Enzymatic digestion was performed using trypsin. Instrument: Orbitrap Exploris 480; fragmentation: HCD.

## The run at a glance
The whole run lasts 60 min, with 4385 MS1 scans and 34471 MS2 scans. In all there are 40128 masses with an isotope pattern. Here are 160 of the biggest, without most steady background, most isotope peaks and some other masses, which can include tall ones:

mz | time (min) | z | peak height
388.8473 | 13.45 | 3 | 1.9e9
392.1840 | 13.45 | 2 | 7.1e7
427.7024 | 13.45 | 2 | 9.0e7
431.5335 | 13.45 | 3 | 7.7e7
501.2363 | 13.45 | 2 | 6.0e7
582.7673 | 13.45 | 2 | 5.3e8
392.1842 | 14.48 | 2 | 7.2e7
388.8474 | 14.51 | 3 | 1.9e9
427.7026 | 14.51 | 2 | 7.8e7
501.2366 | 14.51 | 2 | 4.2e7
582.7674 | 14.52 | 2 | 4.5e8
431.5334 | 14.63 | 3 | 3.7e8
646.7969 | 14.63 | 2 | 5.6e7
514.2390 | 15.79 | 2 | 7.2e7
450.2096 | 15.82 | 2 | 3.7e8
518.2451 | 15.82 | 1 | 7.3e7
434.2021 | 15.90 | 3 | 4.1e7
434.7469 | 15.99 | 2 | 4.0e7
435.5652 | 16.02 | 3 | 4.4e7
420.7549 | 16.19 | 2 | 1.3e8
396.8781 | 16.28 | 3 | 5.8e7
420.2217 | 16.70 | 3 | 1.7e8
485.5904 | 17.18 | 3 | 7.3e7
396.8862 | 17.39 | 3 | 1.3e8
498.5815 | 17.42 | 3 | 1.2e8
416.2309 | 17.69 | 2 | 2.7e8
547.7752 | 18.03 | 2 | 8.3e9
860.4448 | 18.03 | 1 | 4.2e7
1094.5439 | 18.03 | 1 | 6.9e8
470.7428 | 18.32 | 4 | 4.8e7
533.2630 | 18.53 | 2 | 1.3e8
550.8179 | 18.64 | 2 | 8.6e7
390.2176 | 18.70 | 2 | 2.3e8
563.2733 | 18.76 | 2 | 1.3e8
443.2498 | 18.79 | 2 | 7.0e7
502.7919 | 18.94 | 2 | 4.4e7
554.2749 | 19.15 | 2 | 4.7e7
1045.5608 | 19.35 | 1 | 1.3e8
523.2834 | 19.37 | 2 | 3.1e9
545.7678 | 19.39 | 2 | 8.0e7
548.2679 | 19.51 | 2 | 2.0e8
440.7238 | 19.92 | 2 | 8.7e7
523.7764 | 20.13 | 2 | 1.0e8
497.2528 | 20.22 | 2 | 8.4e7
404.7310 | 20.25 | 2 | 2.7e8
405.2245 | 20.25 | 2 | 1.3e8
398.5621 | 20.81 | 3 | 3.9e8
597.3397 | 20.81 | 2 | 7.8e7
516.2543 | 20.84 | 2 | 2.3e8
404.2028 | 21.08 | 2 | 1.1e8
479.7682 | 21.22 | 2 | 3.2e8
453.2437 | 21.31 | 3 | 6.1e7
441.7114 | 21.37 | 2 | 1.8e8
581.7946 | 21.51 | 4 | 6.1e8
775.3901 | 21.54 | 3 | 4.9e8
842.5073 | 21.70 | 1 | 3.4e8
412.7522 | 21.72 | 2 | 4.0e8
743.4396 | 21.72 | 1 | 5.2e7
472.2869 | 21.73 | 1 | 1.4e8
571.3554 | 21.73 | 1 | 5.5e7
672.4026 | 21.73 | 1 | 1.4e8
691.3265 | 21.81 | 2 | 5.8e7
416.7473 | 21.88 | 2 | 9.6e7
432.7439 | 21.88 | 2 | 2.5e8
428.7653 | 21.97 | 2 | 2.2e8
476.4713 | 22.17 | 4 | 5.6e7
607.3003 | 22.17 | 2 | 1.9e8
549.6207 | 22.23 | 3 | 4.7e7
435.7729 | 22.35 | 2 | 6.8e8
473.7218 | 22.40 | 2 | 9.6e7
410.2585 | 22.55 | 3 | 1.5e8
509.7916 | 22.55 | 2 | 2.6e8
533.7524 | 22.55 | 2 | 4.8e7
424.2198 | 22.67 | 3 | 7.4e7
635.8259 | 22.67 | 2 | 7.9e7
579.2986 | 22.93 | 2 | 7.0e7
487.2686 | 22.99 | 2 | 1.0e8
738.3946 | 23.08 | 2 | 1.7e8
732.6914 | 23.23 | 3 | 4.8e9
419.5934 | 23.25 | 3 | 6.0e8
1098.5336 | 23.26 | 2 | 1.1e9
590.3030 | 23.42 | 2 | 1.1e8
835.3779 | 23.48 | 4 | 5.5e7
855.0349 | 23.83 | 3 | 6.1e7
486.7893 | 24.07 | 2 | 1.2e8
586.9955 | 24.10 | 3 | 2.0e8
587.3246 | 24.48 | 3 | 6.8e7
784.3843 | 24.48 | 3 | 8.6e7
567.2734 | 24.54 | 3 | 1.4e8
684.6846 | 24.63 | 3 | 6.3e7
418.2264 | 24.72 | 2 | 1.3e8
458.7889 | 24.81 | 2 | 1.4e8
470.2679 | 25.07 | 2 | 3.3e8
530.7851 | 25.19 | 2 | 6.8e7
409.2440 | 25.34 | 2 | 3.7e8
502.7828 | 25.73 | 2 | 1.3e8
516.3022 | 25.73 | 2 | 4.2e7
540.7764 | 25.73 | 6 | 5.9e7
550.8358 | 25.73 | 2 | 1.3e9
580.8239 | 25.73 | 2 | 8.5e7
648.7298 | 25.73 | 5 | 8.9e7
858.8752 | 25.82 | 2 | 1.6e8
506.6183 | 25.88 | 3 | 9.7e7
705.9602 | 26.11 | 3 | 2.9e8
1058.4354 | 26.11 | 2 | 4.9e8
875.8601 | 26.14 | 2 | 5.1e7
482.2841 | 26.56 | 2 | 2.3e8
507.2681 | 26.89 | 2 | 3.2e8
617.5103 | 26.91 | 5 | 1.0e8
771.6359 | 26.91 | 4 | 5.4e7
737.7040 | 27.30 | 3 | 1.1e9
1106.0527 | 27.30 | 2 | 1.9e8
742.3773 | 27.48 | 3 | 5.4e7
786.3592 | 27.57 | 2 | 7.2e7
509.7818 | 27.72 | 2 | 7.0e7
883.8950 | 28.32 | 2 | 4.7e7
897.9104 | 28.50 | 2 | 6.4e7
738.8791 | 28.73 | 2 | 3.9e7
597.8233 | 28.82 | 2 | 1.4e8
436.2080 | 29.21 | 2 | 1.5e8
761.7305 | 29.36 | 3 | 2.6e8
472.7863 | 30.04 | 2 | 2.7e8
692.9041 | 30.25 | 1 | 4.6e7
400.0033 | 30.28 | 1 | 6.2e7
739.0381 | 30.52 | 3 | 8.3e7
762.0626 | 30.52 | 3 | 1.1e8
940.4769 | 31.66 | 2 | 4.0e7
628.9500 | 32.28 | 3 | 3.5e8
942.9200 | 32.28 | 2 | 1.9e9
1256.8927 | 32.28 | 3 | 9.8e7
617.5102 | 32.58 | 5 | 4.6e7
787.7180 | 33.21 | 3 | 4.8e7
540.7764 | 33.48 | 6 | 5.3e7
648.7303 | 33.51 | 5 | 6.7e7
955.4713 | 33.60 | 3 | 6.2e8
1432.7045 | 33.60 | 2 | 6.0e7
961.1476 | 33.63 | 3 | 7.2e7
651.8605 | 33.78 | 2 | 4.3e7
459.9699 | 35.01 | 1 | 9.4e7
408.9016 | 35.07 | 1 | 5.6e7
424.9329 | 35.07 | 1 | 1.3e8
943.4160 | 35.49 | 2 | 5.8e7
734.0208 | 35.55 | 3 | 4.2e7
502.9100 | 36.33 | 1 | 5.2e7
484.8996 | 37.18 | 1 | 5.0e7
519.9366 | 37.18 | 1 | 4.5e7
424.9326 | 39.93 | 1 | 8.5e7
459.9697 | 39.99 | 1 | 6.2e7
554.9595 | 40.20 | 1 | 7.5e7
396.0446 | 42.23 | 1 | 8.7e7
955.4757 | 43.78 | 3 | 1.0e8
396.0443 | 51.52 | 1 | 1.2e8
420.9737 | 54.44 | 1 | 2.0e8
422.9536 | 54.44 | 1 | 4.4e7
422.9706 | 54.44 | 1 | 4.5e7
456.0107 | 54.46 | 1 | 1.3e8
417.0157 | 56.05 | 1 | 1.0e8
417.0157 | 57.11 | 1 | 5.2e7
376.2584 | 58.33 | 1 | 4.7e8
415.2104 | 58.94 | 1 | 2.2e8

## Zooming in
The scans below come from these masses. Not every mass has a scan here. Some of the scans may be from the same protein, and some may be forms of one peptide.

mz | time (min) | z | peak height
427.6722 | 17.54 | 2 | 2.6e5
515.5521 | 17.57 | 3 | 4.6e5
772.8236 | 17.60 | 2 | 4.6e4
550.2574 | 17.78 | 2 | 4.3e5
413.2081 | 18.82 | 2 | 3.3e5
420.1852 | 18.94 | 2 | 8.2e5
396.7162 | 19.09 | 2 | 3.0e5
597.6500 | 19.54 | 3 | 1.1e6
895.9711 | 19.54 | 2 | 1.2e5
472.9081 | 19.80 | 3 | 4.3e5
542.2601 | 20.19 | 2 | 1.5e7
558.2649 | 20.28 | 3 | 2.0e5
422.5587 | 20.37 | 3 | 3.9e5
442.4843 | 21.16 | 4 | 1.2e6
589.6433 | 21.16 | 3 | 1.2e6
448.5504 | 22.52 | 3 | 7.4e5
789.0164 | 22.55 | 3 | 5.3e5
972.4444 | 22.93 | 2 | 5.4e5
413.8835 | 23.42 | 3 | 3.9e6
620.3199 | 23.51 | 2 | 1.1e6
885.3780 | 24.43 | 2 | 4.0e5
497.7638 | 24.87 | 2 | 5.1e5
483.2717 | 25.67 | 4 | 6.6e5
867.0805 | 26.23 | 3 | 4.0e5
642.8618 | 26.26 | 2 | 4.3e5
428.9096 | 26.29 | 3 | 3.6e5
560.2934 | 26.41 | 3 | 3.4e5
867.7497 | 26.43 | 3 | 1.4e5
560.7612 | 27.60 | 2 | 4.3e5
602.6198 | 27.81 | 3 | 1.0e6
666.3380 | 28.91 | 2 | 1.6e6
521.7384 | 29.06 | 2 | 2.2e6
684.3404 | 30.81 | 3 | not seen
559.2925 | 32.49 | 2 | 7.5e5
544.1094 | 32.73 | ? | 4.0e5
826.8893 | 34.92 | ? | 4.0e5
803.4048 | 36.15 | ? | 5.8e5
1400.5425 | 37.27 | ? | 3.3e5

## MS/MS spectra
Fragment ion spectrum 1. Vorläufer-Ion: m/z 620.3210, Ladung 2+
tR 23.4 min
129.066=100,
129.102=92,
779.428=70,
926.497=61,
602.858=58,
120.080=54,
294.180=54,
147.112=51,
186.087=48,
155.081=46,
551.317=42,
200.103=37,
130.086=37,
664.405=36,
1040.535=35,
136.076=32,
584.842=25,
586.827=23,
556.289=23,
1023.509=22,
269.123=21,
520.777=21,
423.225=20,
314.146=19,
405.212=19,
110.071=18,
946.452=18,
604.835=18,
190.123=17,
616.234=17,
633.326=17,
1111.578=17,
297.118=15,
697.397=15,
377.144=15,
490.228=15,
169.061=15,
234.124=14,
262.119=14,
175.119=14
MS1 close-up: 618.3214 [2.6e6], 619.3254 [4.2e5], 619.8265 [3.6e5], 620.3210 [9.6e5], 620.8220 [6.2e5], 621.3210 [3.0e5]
Suggested sequence: GAANFDIKEFK
Confidence: very strong
Explained peaks: 147.112 y1 +K, 294.180 y2 +F, 423.225 y3 +E, 551.317 y4 +K, 664.405 y5 +I, 779.428 y6 +D, 926.497 y7 +F, 1040.535 y8 +N, 520.777 y8++, 1111.578 y9 +A, 556.289 y9++, 129.066 b2 +GA, 200.103 b3 +A, 314.146 b4 +N, 946.452 b9, 129.102 y1-H2O, 130.086 y1-NH3, 405.212 y3-H2O, 1023.509 y8-NH3, 297.118 b4-NH3, 186.087 int(AN), 234.124 int(NF-CO), 262.119 int(NF), 377.144 int(NFD), 490.228 int(NFDI), 120.080 imm(F)

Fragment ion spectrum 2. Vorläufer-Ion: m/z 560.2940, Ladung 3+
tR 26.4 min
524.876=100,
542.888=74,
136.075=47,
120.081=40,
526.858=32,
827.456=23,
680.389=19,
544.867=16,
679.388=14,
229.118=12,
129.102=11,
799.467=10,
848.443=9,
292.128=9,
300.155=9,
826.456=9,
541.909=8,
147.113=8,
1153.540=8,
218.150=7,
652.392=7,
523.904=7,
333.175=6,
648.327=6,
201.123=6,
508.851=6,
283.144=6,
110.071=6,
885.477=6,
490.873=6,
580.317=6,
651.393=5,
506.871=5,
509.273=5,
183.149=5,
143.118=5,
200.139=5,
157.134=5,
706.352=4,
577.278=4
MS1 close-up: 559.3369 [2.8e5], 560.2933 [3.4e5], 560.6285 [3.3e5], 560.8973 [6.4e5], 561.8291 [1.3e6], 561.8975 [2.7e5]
Suggested sequence: IDAILSSMSITEDRK
Confidence: strong
Explained peaks: 147.113 y1 +K, 648.327 y5, 848.443 y7 +SI, 1153.540 y10 +SSM, 577.278 y10++, 229.118 b2 +ID, 300.155 b3 +A, 129.102 y1-H2O, 201.123 a2

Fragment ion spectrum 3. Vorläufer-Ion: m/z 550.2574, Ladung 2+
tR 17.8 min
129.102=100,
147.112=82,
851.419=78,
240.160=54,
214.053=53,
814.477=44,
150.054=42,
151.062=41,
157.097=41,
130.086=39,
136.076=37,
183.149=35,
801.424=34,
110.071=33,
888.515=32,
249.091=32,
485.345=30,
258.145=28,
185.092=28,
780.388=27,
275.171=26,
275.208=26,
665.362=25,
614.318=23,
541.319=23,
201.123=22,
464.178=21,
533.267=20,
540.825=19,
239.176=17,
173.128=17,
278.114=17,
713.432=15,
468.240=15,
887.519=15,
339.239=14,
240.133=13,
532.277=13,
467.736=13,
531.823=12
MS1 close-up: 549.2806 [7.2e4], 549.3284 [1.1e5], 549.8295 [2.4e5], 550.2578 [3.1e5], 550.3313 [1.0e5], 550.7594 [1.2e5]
Suggested sequence: TM[+15.9949]ADYNIQK
Confidence: very strong
Explained peaks: 147.112 y1 +K, 275.171 y2 +Q, 665.362 y5 +YNI, 780.388 y6 +D, 851.419 y7 +A, 249.091 b2 +TM[+15.9949], 129.102 y1-H2O, 130.086 y1-NH3, 258.145 y2-NH3, 185.092 b2-CH4SO, 464.178 int(ADYN), 136.076 imm(Y)

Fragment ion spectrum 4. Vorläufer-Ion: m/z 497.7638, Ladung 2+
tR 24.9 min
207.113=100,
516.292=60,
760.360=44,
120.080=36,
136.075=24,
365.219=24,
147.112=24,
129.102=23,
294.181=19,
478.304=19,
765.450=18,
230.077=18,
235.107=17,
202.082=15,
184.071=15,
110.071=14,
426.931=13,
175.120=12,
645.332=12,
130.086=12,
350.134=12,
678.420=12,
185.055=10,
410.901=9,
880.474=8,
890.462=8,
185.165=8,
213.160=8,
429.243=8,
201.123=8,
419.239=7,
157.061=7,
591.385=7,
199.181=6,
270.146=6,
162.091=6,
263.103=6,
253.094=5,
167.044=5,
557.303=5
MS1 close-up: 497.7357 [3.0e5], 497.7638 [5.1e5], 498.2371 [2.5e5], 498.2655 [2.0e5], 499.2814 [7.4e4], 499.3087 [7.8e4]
Suggested sequence: NDSSIIAFK
Confidence: very strong
Explained peaks: 147.112 y1 +K, 294.181 y2 +F, 365.219 y3 +A, 478.304 y4 +I, 591.385 y5 +I, 678.420 y6 +S, 765.450 y7 +S, 880.474 y8 +D, 230.077 b2 +ND, 129.102 y1-H2O, 130.086 y1-NH3, 202.082 a2, 120.080 imm(F)

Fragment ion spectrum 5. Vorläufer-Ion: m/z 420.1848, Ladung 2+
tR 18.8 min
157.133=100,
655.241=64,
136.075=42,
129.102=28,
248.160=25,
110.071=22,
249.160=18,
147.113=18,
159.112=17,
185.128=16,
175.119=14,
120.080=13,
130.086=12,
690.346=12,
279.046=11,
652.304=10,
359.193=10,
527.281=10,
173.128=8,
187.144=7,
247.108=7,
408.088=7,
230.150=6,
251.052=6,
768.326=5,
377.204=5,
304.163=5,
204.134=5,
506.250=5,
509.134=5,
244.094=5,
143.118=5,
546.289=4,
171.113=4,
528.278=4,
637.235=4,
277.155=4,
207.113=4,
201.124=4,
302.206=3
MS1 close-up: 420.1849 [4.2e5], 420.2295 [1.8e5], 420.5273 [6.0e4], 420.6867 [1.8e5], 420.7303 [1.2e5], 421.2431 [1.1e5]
Suggested sequence: AIC[+45.9877]EETK
Confidence: very strong
Explained peaks: 147.113 y1 +K, 248.160 y2 +T, 377.204 y3 +E, 506.250 y4 +E, 655.241 y5 +C[+45.9877], 768.326 y6 +I, 185.128 b2 +AI, 129.102 y1-H2O, 130.086 y1-NH3, 230.150 y2-H2O, 359.193 y3-H2O, 637.235 y5-H2O, 157.133 a2, 251.052 int(C[+45.9877]E-CO), 279.046 int(C[+45.9877]E), 408.088 int(C[+45.9877]EE), 509.134 int(C[+45.9877]EET)

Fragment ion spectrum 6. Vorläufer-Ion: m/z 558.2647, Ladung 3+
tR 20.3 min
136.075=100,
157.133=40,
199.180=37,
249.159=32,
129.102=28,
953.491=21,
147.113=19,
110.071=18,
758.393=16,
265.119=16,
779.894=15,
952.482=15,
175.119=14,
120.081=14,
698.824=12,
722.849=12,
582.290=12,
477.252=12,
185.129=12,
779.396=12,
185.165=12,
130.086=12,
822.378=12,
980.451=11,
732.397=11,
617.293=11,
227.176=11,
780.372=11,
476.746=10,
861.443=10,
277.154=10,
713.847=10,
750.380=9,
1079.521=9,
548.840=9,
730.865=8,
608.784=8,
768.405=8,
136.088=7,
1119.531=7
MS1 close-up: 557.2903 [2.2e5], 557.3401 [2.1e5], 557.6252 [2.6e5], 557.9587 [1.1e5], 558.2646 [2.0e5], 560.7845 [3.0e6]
Suggested sequence: LYYNEEESDIRGGK
Confidence: strong
Explained peaks: 147.113 y1 +K, 732.397 y7, 861.443 y8 +E, 1119.531 y10 +EE, 617.293 y11++ +N, 698.824 y12++ +Y, 277.154 b2 +LY, 129.102 y1-H2O, 130.086 y1-NH3, 608.784 y11-NH3++, 249.159 a2, 136.075 imm(Y)

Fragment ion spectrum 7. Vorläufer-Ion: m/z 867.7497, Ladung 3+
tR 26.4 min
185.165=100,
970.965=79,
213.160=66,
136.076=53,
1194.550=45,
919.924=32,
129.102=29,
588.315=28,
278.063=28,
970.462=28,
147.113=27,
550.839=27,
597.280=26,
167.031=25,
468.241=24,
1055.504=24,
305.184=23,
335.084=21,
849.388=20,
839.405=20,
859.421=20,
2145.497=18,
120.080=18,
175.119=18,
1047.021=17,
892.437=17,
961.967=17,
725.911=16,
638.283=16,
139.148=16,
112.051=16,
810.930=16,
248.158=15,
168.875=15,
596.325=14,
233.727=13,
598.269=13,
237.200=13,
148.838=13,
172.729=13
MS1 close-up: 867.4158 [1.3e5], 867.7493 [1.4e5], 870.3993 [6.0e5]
Suggested sequence: VIC[+45.9877]QGITGSQGSFHTQQAIEYGTK selected as M+2
Confidence: strong
Explained peaks: 147.113 y1 +K, 248.158 y2 +T, 305.184 y3 +G, 468.241 y4 +Y, 597.280 y5 +E, 919.924 y17++, 970.462 y18++ +T, 1055.504 y20++ +GI, 213.160 b2 +VI, 129.102 y1-H2O, 892.437 y8-NH3, 839.405 y15-NH3++, 185.165 a2, 335.084 int(C[+45.9877]QG), 120.080 imm(F), 136.076 imm(Y), 970.965 y18++ isotope

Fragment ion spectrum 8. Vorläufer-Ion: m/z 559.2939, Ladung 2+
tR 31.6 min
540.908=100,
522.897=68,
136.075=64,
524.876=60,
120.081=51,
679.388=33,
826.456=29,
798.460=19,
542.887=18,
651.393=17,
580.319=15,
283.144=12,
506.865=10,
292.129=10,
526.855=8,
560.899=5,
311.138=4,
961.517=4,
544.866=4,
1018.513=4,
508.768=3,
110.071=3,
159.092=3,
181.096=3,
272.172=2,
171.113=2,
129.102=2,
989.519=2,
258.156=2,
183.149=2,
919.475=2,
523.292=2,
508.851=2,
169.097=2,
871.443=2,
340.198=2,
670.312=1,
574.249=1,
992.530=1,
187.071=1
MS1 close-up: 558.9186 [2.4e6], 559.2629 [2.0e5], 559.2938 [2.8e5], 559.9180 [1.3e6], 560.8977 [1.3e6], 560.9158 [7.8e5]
Suggested sequence: QYFTRM[+15.9949]KK
Confidence: strong
Explained peaks: 679.388 y5, 340.198 y5++, 826.456 y6 +F, 989.519 y7 +Y, 292.129 b2 +QY, 129.102 y1-H2O, 120.081 imm(F), 136.075 imm(Y)

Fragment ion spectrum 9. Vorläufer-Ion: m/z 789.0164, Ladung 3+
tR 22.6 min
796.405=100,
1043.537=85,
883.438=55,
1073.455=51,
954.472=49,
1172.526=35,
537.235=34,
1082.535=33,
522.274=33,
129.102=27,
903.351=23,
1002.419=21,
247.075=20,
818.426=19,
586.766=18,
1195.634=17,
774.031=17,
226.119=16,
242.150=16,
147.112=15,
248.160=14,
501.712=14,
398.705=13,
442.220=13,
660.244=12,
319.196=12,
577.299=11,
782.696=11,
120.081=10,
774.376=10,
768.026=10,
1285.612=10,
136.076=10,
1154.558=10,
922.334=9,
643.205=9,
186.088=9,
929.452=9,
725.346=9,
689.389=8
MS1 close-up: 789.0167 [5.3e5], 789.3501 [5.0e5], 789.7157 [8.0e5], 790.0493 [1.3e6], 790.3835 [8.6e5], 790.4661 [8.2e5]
Suggested sequence: MDAGGNNFDSGQQPQEQELATK
Confidence: strong
Explained peaks: 147.112 y1 +K, 248.160 y2 +T, 319.196 y3 +A, 689.389 y6 +QEL, 818.426 y7 +E, 1043.537 y9 +PQ, 522.274 y9++, 247.075 b2 +MD, 660.244 b7, 922.334 b9 +FD, 129.102 y1-H2O, 929.452 y8-NH3, 1154.558 y10-NH3, 577.299 y10-H2O++, 643.205 b7-NH3, 186.088 int(AGG), 725.346 int(PQEQEL), 120.081 imm(F)

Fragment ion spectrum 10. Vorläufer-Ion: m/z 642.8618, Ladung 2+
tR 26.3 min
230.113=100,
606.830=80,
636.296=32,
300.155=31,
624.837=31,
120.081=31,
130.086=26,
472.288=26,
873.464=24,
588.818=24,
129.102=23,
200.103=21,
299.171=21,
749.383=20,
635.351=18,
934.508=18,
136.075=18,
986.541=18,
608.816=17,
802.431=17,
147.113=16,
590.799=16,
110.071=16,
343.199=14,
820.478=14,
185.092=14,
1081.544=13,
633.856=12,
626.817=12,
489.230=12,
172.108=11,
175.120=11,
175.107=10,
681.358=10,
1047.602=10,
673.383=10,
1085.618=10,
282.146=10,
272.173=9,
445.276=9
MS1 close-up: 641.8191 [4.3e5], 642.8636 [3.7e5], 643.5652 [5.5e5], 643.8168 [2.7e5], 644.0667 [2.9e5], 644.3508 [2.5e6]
Suggested sequence: QAVLAEVEAQVK
Confidence: very strong
Explained peaks: 147.113 y1 +K, 445.276 y4 +AQV, 673.383 y6 +VE, 802.431 y7 +E, 873.464 y8 +A, 986.541 y9 +L, 1085.618 y10 +V, 200.103 b2 +QA, 299.171 b3 +V, 129.102 y1-H2O, 130.086 y1-NH3, 282.146 b3-NH3, 172.108 a2, 633.856 parent-H2O++, 300.155 int(AEV)

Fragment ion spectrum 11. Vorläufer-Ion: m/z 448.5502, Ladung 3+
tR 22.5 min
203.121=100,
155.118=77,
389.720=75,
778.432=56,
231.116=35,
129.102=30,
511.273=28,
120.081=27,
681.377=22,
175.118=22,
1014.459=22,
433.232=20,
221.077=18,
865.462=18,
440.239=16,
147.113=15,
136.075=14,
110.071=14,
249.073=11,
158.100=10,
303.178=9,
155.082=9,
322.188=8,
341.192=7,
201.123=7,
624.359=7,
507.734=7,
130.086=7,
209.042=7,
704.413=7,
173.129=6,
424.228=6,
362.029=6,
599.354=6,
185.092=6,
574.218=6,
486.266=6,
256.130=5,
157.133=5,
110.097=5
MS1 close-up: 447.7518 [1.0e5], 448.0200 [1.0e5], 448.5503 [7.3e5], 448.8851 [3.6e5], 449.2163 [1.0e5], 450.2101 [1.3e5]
Suggested sequence: VMVC[+45.9877]SPGLAHQR
Confidence: very strong
Explained peaks: 175.118 y1 +R, 303.178 y2 +Q, 440.239 y3 +H, 511.273 y4 +A, 624.359 y5 +L, 681.377 y6 +G, 341.192 y6++, 778.432 y7 +P, 389.720 y7++, 865.462 y8 +S, 433.232 y8++, 1014.459 y9 +C[+45.9877], 507.734 y9++, 231.116 b2 +VM, 424.228 y8-H2O++, 203.121 a2, 155.082 int(PG), 185.092 int(SP), 221.077 int(VC[+45.9877]-CO), 249.073 int(VC[+45.9877]), 322.188 int(LAH), 110.071 imm(H)

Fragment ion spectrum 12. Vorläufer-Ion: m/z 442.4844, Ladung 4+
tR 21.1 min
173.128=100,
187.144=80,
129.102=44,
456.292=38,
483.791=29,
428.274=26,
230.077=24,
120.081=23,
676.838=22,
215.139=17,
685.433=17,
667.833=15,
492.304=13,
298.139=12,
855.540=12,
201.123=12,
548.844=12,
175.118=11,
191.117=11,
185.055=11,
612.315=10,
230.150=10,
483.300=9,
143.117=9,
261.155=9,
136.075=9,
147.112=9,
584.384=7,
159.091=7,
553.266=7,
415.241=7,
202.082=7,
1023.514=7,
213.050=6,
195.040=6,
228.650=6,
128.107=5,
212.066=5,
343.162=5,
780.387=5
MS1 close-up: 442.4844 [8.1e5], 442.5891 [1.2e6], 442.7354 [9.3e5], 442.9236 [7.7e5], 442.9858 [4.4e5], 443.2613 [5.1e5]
Suggested sequence: SITIETVDKDKFENK
Confidence: very strong
Explained peaks: 147.112 y1 +K, 261.155 y2 +N, 780.387 y6, 1023.514 y8 +DK, 612.315 y10++ +TV, 676.838 y11++ +E, 201.123 b2 +SI, 129.102 y1-H2O, 667.833 y11-H2O++, 173.128 a2, 120.081 imm(F)

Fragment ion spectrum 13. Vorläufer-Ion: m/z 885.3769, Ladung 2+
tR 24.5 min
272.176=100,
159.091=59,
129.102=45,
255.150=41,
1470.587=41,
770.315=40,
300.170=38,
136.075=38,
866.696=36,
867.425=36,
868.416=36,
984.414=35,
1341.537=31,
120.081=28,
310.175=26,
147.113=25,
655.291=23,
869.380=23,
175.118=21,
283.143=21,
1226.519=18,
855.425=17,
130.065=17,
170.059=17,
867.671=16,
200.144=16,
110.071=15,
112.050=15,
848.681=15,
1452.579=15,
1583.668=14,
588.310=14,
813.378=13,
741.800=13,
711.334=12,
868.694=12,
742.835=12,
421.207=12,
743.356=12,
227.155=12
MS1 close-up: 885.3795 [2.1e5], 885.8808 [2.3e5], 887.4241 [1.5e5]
Suggested sequence: WLEDNQDAE[+14.0157]SEEYK
Confidence: moderate
Explained peaks: 147.113 y1 +K, 310.175 y2 +Y, 655.291 y5 +SEE, 869.380 y7 +AE[+14.0157], 984.414 y8 +D, 1226.519 y10 +NQ, 1341.537 y11 +D, 1470.587 y12 +E, 1583.668 y13 +L, 300.170 b2 +WL, 129.102 y1-H2O, 421.207 y3-H2O, 1452.579 y12-H2O, 272.176 a2, 136.075 imm(Y), 159.091 imm(W)

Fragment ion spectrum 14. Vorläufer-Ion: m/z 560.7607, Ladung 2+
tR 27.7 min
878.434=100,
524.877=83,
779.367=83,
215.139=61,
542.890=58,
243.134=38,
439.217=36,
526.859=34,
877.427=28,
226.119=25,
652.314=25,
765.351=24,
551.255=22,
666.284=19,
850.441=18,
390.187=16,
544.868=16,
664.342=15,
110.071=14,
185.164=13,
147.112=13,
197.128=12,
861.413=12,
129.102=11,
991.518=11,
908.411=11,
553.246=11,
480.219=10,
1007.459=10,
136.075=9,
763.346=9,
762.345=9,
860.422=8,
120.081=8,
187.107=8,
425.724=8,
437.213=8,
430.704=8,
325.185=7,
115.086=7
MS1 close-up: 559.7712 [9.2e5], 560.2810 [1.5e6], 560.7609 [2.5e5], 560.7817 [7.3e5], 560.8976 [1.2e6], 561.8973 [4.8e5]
Suggested sequence: IGLC[+45.9877]AYSGYK
Confidence: weak
Explained peaks: 147.112 y1 +K, 129.102 y1-H2O, 136.075 imm(Y)

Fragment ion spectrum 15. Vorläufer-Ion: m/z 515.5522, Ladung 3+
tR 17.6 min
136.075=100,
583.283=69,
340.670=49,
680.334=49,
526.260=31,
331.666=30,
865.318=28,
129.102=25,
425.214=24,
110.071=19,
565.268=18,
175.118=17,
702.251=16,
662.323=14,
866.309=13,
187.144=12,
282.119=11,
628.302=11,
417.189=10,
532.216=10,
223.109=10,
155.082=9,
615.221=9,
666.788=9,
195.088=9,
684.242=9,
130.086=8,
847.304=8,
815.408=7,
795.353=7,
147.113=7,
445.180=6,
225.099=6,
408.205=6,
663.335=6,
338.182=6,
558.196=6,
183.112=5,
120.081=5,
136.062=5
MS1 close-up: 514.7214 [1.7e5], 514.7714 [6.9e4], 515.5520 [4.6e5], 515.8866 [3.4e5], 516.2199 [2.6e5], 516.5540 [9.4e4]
Suggested sequence: YSGHSMSDPGTSYR
Confidence: very strong
Explained peaks: 175.118 y1 +R, 338.182 y2 +Y, 425.214 y3 +S, 526.260 y4 +T, 583.283 y5 +G, 680.334 y6 +P, 340.670 y6++, 795.353 y7 +D, 445.180 b4, 532.216 b5 +S, 865.318 b8 +MSD, 565.268 y5-H2O, 662.323 y6-H2O, 331.666 y6-H2O++, 847.304 b8-H2O, 223.109 a2, 417.189 a4, 155.082 int(PG), 195.088 int(GH), 225.099 int(HS), 282.119 int(SGH), 110.071 imm(H), 136.075 imm(Y)

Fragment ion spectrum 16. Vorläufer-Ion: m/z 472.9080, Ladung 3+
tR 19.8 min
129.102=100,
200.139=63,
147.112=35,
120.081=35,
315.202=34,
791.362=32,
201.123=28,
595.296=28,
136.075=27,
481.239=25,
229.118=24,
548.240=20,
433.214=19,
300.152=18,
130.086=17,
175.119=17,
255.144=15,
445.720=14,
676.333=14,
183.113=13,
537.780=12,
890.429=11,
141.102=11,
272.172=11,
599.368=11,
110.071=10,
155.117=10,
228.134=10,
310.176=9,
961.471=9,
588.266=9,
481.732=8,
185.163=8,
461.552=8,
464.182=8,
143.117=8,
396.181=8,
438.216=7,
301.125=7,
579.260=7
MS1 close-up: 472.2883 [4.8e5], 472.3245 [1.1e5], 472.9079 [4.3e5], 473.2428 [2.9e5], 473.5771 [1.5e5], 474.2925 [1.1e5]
Suggested sequence: NIDLAVDKDGNSR
Confidence: very strong
Explained peaks: 175.119 y1 +R, 433.214 y4 +GNS, 548.240 y5 +D, 676.333 y6 +K, 791.362 y7 +D, 396.181 y7++, 890.429 y8 +V, 445.720 y8++, 961.471 y9 +A, 481.239 y9++, 537.780 y10++ +L, 595.296 y11++ +D, 228.134 b2 +NI, 200.139 a2, 300.152 int(DLA)

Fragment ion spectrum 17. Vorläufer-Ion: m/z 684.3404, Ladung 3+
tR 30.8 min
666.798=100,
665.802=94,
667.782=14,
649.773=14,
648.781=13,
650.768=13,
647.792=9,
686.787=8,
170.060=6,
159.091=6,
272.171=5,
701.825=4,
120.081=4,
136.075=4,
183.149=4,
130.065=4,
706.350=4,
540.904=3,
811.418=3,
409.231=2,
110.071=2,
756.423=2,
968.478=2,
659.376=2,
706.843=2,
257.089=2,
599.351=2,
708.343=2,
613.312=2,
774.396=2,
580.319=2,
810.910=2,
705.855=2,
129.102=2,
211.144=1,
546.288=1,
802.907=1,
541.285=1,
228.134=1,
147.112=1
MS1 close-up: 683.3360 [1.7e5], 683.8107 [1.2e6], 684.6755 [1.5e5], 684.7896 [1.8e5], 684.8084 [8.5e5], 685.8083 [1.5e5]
Suggested sequence: HGWVVEIDPFDPQSTPVK
Confidence: weak
Explained peaks: 147.112 y1 +K, 659.376 y6, 756.423 y7 +P, 708.343 b6, 129.102 y1-H2O, 110.071 imm(H), 120.081 imm(F), 159.091 imm(W)

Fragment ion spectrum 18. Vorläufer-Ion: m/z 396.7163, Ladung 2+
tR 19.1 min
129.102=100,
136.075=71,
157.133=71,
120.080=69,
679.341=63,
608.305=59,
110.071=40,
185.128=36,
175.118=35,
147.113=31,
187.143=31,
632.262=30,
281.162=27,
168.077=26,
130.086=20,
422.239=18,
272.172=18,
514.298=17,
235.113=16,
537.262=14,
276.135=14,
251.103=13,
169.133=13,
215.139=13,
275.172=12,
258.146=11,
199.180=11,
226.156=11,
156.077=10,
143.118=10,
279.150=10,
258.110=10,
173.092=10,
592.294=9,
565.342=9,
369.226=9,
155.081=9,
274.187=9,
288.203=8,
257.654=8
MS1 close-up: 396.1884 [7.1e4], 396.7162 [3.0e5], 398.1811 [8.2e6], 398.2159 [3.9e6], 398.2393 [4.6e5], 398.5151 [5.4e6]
Suggested sequence: LAADFQK
Confidence: very strong
Explained peaks: 147.113 y1 +K, 275.172 y2 +Q, 422.239 y3 +F, 537.262 y4 +D, 608.305 y5 +A, 679.341 y6 +A, 185.128 b2 +LA, 129.102 y1-H2O, 130.086 y1-NH3, 258.146 y2-NH3, 157.133 a2, 258.110 int(AAD), 276.135 int(FQ), 120.080 imm(F)

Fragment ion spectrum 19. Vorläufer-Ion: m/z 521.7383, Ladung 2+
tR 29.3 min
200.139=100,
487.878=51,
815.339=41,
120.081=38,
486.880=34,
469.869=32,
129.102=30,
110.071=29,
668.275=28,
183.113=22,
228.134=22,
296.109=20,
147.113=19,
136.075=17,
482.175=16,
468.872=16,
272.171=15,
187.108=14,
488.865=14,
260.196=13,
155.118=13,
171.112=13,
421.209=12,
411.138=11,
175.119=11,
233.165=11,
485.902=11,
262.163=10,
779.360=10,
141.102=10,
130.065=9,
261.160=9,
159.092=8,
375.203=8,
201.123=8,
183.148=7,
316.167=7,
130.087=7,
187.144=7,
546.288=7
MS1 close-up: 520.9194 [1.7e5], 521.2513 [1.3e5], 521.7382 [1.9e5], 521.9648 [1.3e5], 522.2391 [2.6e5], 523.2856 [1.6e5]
Suggested sequence: NLFSVADC[+45.9877]K
Confidence: very strong
Explained peaks: 147.113 y1 +K, 296.109 y2 +C[+45.9877], 411.138 y3 +D, 482.175 y4 +A, 668.275 y6 +SV, 815.339 y7 +F, 228.134 b2 +NL, 375.203 b3 +F, 129.102 y1-H2O, 130.087 y1-NH3, 200.139 a2, 171.112 int(VA), 187.108 int(SV), 233.165 int(LF-CO), 261.160 int(LF), 120.081 imm(F)

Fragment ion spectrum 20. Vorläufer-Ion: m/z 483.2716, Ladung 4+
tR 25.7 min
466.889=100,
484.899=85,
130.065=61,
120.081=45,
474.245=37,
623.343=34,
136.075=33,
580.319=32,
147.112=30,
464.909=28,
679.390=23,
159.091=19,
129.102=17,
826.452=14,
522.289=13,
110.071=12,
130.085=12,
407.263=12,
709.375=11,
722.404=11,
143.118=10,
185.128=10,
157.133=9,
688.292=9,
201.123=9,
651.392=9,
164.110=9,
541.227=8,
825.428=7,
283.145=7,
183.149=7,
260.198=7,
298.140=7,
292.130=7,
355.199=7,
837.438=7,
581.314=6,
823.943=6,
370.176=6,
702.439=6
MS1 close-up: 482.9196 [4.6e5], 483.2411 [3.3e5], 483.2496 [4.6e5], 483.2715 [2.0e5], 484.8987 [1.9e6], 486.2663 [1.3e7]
Suggested sequence: IAVSAIRNPADLPWAAHK
Confidence: weak
Explained peaks: 147.112 y1 +K, 709.375 y6, 185.128 b2 +IA, 129.102 y1-H2O, 130.085 y1-NH3, 157.133 a2, 110.071 imm(H), 159.091 imm(W)

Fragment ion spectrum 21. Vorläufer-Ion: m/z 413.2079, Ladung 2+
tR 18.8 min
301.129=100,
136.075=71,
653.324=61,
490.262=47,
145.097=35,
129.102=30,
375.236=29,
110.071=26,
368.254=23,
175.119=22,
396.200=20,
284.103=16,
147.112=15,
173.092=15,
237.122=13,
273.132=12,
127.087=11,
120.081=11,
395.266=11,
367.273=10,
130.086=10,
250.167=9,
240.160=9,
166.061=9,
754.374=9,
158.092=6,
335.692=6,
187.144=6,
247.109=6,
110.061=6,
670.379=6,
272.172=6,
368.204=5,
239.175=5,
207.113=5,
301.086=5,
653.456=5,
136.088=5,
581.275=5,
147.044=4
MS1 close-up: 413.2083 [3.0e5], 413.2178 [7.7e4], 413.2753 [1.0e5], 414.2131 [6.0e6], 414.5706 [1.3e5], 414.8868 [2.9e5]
Suggested sequence: ATYDSLR
Confidence: strong
Explained peaks: 175.119 y1 +R, 375.236 y3 +SL, 490.262 y4 +D, 653.324 y5 +Y, 754.374 y6 +T, 173.092 b2 +AT, 158.092 y1-NH3, 237.122 y4-NH3++, 145.097 a2, 136.075 imm(Y)

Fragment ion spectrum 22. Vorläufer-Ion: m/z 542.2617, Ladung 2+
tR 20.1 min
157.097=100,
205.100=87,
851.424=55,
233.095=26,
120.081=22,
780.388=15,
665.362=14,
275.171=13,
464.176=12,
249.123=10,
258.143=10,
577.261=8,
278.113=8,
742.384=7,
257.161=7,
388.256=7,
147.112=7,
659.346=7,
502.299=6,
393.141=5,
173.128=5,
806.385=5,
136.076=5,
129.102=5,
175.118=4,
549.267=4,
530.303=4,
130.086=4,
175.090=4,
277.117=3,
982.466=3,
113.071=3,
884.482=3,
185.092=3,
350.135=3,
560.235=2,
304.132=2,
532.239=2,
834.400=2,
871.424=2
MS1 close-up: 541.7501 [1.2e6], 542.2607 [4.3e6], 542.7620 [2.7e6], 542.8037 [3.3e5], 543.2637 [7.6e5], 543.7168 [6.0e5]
Compared with scan 3, this peptide measures about 15.99 Da lighter. The peaks in common include scan 3's y1, y2, y5, y6 and y7. Shifted by that mass: that scan's b2 to 233.095.
Suggested sequence: TMADYNIQK
Confidence: very strong
Explained peaks: 147.112 y1 +K, 275.171 y2 +Q, 388.256 y3 +I, 502.299 y4 +N, 665.362 y5 +Y, 780.388 y6 +D, 851.424 y7 +A, 982.466 y8 +M, 233.095 b2 +TM, 304.132 b3 +A, 129.102 y1-H2O, 130.086 y1-NH3, 257.161 y2-H2O, 258.143 y2-NH3, 834.400 y7-NH3, 205.100 a2, 278.113 int(YN), 350.135 int(ADY), 393.141 int(DYN), 464.176 int(ADYN), 136.076 imm(Y)

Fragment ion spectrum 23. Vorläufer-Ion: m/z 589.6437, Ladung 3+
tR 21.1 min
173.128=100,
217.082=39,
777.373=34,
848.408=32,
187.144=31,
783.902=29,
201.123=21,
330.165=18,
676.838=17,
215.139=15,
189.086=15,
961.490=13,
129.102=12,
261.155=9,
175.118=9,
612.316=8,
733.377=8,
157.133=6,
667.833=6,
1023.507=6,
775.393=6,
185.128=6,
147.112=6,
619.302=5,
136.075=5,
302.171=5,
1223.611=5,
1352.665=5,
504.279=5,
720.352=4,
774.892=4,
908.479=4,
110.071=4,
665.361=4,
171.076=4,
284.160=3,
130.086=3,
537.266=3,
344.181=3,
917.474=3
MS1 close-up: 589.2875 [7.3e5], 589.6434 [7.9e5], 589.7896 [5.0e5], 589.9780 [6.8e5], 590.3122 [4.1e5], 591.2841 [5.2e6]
The same neutral mass as scan 12, at another charge and at about the same time. Recurring here: scan 12's b2, y1, y2, y8, y10++ and y11++.
Suggested sequence: SITIETVDKDKFENK
Confidence: very strong
Explained peaks: 147.112 y1 +K, 261.155 y2 +N, 537.266 y4 +FE, 665.361 y5 +K, 908.479 y7 +KD, 1023.507 y8 +D, 612.316 y10++ +TV, 1352.665 y11 +E, 676.838 y11++, 733.377 y12++ +I, 783.902 y13++ +T, 201.123 b2 +SI, 302.171 b3 +T, 129.102 y1-H2O, 130.086 y1-NH3, 667.833 y11-H2O++, 774.892 y13-H2O++, 775.393 y13-NH3++, 284.160 b3-H2O, 173.128 a2, 187.144 int(IT-CO), 215.139 int(IT), 344.181 int(TIE)
Probably co-isolated: SELAGTDTLDR/2 at m/z 589.29, with 175.118 y1, 217.082 b2, 330.165 b3, 504.279 y4, 619.302 y5, 720.352 y6, 777.373 y7, 848.408 y8, 961.490 y9

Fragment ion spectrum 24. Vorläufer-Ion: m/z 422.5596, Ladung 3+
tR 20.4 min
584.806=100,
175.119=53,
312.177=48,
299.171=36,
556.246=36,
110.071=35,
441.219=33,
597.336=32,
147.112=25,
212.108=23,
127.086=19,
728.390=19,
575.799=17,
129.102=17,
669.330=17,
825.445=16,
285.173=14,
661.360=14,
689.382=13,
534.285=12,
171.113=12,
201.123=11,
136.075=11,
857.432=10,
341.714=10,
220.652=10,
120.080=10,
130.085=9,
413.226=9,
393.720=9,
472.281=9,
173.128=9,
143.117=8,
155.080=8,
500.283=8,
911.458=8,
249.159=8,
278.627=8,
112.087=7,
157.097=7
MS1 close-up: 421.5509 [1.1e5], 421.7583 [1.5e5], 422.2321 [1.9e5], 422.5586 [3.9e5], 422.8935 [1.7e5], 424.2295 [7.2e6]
Suggested sequence: PTRIELDEHR
Confidence: very strong
Explained peaks: 175.119 y1 +R, 312.177 y2 +H, 441.219 y3 +E, 556.246 y4 +D, 278.627 y4++, 669.330 y5 +L, 911.458 y7 +IE, 534.285 y8++ +R, 584.806 y9++ +T, 597.336 b5, 299.171 b5++, 825.445 b7 +LD, 413.226 b7++, 212.108 y3-H2O++, 575.799 y9-H2O++, 171.113 a2, 500.283 int(TRIE), 110.071 imm(H), 112.087 imm(R-NH3)

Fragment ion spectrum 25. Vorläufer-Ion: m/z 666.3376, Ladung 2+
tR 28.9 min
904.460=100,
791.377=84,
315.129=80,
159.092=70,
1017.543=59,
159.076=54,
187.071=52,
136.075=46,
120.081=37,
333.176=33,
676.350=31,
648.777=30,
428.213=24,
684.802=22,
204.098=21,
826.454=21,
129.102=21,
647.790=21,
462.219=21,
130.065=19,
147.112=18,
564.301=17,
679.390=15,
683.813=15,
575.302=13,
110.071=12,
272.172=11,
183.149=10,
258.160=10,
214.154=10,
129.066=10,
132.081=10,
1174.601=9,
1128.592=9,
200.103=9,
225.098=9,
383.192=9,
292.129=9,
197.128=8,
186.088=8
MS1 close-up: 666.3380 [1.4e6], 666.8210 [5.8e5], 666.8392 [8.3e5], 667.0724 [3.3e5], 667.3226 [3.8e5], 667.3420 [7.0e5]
Suggested sequence: DAQLLDTLEGEK
Confidence: very strong
Explained peaks: 147.112 y1 +K, 333.176 y3 +GE, 462.219 y4 +E, 575.302 y5 +L, 676.350 y6 +T, 791.377 y7 +D, 904.460 y8 +L, 1017.543 y9 +L, 187.071 b2 +DA, 315.129 b3 +Q, 428.213 b4 +L, 129.102 y1-H2O, 564.301 y10-H2O++, 159.076 a2, 200.103 int(AQ)

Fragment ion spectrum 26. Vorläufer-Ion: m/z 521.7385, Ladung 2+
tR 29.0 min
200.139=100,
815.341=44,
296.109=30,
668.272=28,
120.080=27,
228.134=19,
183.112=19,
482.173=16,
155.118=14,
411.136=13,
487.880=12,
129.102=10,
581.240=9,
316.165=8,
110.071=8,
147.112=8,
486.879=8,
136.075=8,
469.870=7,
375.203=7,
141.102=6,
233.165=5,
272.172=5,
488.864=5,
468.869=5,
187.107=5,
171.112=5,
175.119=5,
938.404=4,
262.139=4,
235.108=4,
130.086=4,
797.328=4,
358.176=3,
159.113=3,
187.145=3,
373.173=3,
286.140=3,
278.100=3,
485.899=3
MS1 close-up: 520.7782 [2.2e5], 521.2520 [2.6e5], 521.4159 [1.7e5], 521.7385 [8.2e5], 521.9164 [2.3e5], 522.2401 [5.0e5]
The same precursor as scan 19 and at about the same time. Recurring here: scan 19's b2, b3, y1, y2, y3, y4, y6 and y7.
Suggested sequence: NLFSVADC[+45.9877]K
Confidence: very strong
Explained peaks: 147.112 y1 +K, 296.109 y2 +C[+45.9877], 411.136 y3 +D, 482.173 y4 +A, 581.240 y5 +V, 668.272 y6 +S, 815.341 y7 +F, 228.134 b2 +NL, 375.203 b3 +F, 129.102 y1-H2O, 130.086 y1-NH3, 278.100 y2-H2O, 797.328 y7-H2O, 358.176 b3-NH3, 200.139 a2, 159.113 int(SV-CO), 171.112 int(VA), 187.107 int(SV), 235.108 int(FS), 286.140 int(VAD), 373.173 int(SVAD), 120.080 imm(F)

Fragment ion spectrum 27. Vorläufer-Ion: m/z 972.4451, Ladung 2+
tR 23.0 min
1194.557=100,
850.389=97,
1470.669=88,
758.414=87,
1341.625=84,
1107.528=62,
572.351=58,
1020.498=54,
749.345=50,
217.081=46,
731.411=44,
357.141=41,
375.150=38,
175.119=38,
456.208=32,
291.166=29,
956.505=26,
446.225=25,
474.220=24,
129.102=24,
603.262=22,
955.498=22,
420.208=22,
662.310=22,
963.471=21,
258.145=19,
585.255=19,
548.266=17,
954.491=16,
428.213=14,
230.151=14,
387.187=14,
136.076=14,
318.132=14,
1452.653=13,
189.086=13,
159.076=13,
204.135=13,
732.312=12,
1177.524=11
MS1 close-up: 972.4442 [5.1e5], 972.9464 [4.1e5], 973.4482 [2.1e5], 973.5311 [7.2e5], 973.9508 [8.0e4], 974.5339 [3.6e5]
Suggested sequence: SESGVEFTSGITSNQESGK
Confidence: very strong
Explained peaks: 204.135 y2 +GK, 291.166 y3 +S, 420.208 y4 +E, 548.266 y5 +Q, 662.310 y6 +N, 749.345 y7 +S, 850.389 y8 +T, 963.471 y9 +I, 1020.498 y10 +G, 1107.528 y11 +S, 217.081 b2 +SE, 129.102 y1-H2O, 732.312 y7-NH3, 189.086 a2, 258.145 int(SGI)

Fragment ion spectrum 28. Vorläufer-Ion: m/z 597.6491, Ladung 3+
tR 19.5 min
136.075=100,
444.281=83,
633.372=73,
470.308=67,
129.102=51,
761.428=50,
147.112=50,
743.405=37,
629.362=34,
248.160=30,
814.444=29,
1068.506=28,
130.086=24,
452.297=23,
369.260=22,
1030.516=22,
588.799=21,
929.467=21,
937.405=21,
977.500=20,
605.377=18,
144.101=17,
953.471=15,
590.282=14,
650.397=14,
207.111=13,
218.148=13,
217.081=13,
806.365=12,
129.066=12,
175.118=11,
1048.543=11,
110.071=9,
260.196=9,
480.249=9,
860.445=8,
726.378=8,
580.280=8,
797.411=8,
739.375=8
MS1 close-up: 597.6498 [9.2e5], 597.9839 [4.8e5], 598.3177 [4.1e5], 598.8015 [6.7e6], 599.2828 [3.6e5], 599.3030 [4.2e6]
Suggested sequence: RLVTYQTDANGQPVTK
Confidence: very strong
Explained peaks: 147.112 y1 +K, 248.160 y2 +T, 444.281 y4 +PV, 629.362 y6 +GQ, 743.405 y7 +N, 814.444 y8 +A, 929.467 y9 +D, 1030.516 y10 +T, 369.260 b3 +RLV, 470.308 b4 +T, 633.372 b5 +Y, 761.428 b6 +Q, 977.500 b8 +TD, 1048.543 b9 +A, 129.102 y1-H2O, 130.086 y1-NH3, 726.378 y7-NH3, 797.411 y8-NH3, 452.297 b4-H2O, 480.249 b8-H2O++, 605.377 a5, 217.081 int(TD), 136.075 imm(Y)

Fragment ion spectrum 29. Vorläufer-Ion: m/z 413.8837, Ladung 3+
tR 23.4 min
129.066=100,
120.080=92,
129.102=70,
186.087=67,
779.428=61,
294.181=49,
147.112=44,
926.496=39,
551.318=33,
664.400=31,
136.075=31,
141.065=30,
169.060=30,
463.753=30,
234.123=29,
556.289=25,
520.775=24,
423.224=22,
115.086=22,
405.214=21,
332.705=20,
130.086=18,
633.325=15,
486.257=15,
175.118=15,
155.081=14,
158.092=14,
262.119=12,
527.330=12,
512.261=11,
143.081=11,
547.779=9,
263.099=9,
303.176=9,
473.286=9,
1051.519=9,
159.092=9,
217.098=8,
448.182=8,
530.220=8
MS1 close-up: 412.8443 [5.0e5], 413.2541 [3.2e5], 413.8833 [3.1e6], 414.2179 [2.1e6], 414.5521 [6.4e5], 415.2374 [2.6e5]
Same neutral mass as scan 1, at another charge and at about the same time. The peaks in common include scan 1's y2, y3, y4, y5, y6, y7, y8++ and y9++.
Suggested sequence: GAANFDIKEFK
Confidence: very strong
Explained peaks: 147.112 y1 +K, 294.181 y2 +F, 423.224 y3 +E, 551.318 y4 +K, 664.400 y5 +I, 332.705 y5++, 779.428 y6 +D, 926.496 y7 +F, 463.753 y7++, 520.775 y8++ +N, 556.289 y9++ +A, 129.066 b2 +GA, 129.102 y1-H2O, 130.086 y1-NH3, 405.214 y3-H2O, 512.261 y8-NH3++, 547.779 y9-NH3++, 115.086 int(AA-CO), 143.081 int(AA), 158.092 int(AN-CO), 186.087 int(AN), 234.123 int(NF-CO), 262.119 int(NF), 448.182 int(ANFD), 486.257 int(DIKE), 120.080 imm(F)

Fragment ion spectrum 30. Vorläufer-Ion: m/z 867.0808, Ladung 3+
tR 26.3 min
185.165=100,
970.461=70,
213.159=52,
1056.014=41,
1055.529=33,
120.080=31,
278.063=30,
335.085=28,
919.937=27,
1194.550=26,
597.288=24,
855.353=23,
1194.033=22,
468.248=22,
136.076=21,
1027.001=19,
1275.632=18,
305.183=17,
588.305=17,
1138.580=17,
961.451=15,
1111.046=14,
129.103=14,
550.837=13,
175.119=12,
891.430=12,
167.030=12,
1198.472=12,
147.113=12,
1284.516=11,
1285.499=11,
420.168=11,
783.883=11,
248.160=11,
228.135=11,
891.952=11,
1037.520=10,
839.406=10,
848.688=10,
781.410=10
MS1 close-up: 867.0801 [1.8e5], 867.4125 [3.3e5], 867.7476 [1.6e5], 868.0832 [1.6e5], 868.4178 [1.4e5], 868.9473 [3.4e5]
Suggested sequence: VIC[+45.9877]QGITGSQGSFHTQQAIEYGTK
Confidence: very strong
Explained peaks: 147.113 y1 +K, 248.160 y2 +T, 305.183 y3 +G, 468.248 y4 +Y, 597.288 y5 +E, 781.410 y7 +AI, 1037.520 y9 +QQ, 1138.580 y10 +T, 1275.632 y11 +H, 783.883 y14++ +GSF, 891.430 y16++ +SQ, 919.937 y17++ +G, 970.461 y18++ +T, 1027.001 y19++ +I, 1055.529 y20++ +G, 1194.033 y22++ +C[+45.9877]Q, 213.159 b2 +VI, 129.103 y1-H2O, 839.406 y15-NH3++, 961.451 y18-H2O++, 1111.046 y21-NH3++, 185.165 a2, 278.063 int(C[+45.9877]Q), 335.085 int(C[+45.9877]QG), 120.080 imm(F), 136.076 imm(Y)

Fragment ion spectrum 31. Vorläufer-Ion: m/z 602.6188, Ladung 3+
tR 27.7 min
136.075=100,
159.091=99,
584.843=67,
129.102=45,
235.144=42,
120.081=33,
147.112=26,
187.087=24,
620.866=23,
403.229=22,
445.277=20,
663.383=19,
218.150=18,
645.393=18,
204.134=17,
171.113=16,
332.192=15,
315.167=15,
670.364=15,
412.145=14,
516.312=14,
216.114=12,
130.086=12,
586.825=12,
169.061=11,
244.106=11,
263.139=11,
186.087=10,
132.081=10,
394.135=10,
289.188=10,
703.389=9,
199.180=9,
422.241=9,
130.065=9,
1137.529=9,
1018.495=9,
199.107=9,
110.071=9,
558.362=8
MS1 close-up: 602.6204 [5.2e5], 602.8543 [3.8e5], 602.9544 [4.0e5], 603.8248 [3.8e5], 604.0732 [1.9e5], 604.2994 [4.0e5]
Suggested sequence: VYYDKDC[+45.9877]DLSIIQGK
Confidence: very strong
Explained peaks: 147.112 y1 +K, 204.134 y2 +G, 332.192 y3 +Q, 445.277 y4 +I, 558.362 y5 +I, 645.393 y6 +S, 1137.529 y10, 263.139 b2 +VY, 129.102 y1-H2O, 130.086 y1-NH3, 315.167 y3-NH3, 235.144 a2, 136.075 imm(Y)

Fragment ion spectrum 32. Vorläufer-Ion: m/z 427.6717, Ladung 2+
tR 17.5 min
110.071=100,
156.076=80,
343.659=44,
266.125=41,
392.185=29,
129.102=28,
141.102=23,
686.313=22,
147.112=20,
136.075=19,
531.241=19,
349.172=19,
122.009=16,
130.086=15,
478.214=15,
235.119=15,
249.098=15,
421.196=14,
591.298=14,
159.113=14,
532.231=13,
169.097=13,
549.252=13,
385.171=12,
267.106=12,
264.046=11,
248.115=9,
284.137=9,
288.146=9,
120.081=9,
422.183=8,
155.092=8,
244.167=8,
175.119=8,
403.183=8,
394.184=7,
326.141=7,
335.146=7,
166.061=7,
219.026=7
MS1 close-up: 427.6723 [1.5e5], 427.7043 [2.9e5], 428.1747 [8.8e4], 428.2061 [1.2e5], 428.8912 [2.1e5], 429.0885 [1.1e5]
Suggested sequence: C[+45.9877]NIESDK
Confidence: strong
Explained peaks: 147.112 y1 +K, 349.172 y3 +SD, 478.214 y4 +E, 591.298 y5 +I, 264.046 b2 +C[+45.9877]N, 129.102 y1-H2O, 130.086 y1-NH3, 122.009 a1

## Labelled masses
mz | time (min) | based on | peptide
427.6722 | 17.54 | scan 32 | C[+45.9877]NIESDK
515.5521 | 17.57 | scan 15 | YSGHSMSDPGTSYR
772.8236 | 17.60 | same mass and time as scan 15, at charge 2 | YSGHSMSDPGTSYR
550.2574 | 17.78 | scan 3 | TM[+15.9949]ADYNIQK
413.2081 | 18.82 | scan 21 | ATYDSLR
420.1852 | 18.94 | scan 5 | AIC[+45.9877]EETK
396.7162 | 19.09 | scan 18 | LAADFQK
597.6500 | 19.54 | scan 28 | RLVTYQTDANGQPVTK
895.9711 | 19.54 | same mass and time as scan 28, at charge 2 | RLVTYQTDANGQPVTK
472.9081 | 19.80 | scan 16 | NIDLAVDKDGNSR
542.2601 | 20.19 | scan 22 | TMADYNIQK
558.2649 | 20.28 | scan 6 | LYYNEEESDIRGGK
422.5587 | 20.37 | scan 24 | PTRIELDEHR
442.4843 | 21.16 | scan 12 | SITIETVDKDKFENK
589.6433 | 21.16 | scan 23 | SITIETVDKDKFENK
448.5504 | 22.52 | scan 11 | VMVC[+45.9877]SPGLAHQR
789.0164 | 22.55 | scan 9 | MDAGGNNFDSGQQPQEQELATK
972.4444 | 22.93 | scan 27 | SESGVEFTSGITSNQESGK
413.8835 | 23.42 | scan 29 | GAANFDIKEFK
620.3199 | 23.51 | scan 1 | GAANFDIKEFK
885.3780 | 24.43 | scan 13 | WLEDNQDAE[+14.0157]SEEYK (uncertain)
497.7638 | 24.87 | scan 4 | NDSSIIAFK
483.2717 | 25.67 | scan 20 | IAVSAIRNPADLPWAAHK (uncertain)
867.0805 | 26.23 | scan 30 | VIC[+45.9877]QGITGSQGSFHTQQAIEYGTK
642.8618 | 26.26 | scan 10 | QAVLAEVEAQVK
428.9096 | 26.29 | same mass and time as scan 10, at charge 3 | QAVLAEVEAQVK
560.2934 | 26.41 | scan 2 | IDAILSSMSITEDRK
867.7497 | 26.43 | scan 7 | VIC[+45.9877]QGITGSQGSFHTQQAIEYGTK selected as M+2
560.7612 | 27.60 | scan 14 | IGLC[+45.9877]AYSGYK (uncertain)
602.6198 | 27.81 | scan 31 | VYYDKDC[+45.9877]DLSIIQGK
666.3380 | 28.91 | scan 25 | DAQLLDTLEGEK
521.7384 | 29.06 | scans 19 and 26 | NLFSVADC[+45.9877]K
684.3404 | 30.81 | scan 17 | HGWVVEIDPFDPQSTPVK (only a guess)
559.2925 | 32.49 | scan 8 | QYFTRM[+15.9949]KK
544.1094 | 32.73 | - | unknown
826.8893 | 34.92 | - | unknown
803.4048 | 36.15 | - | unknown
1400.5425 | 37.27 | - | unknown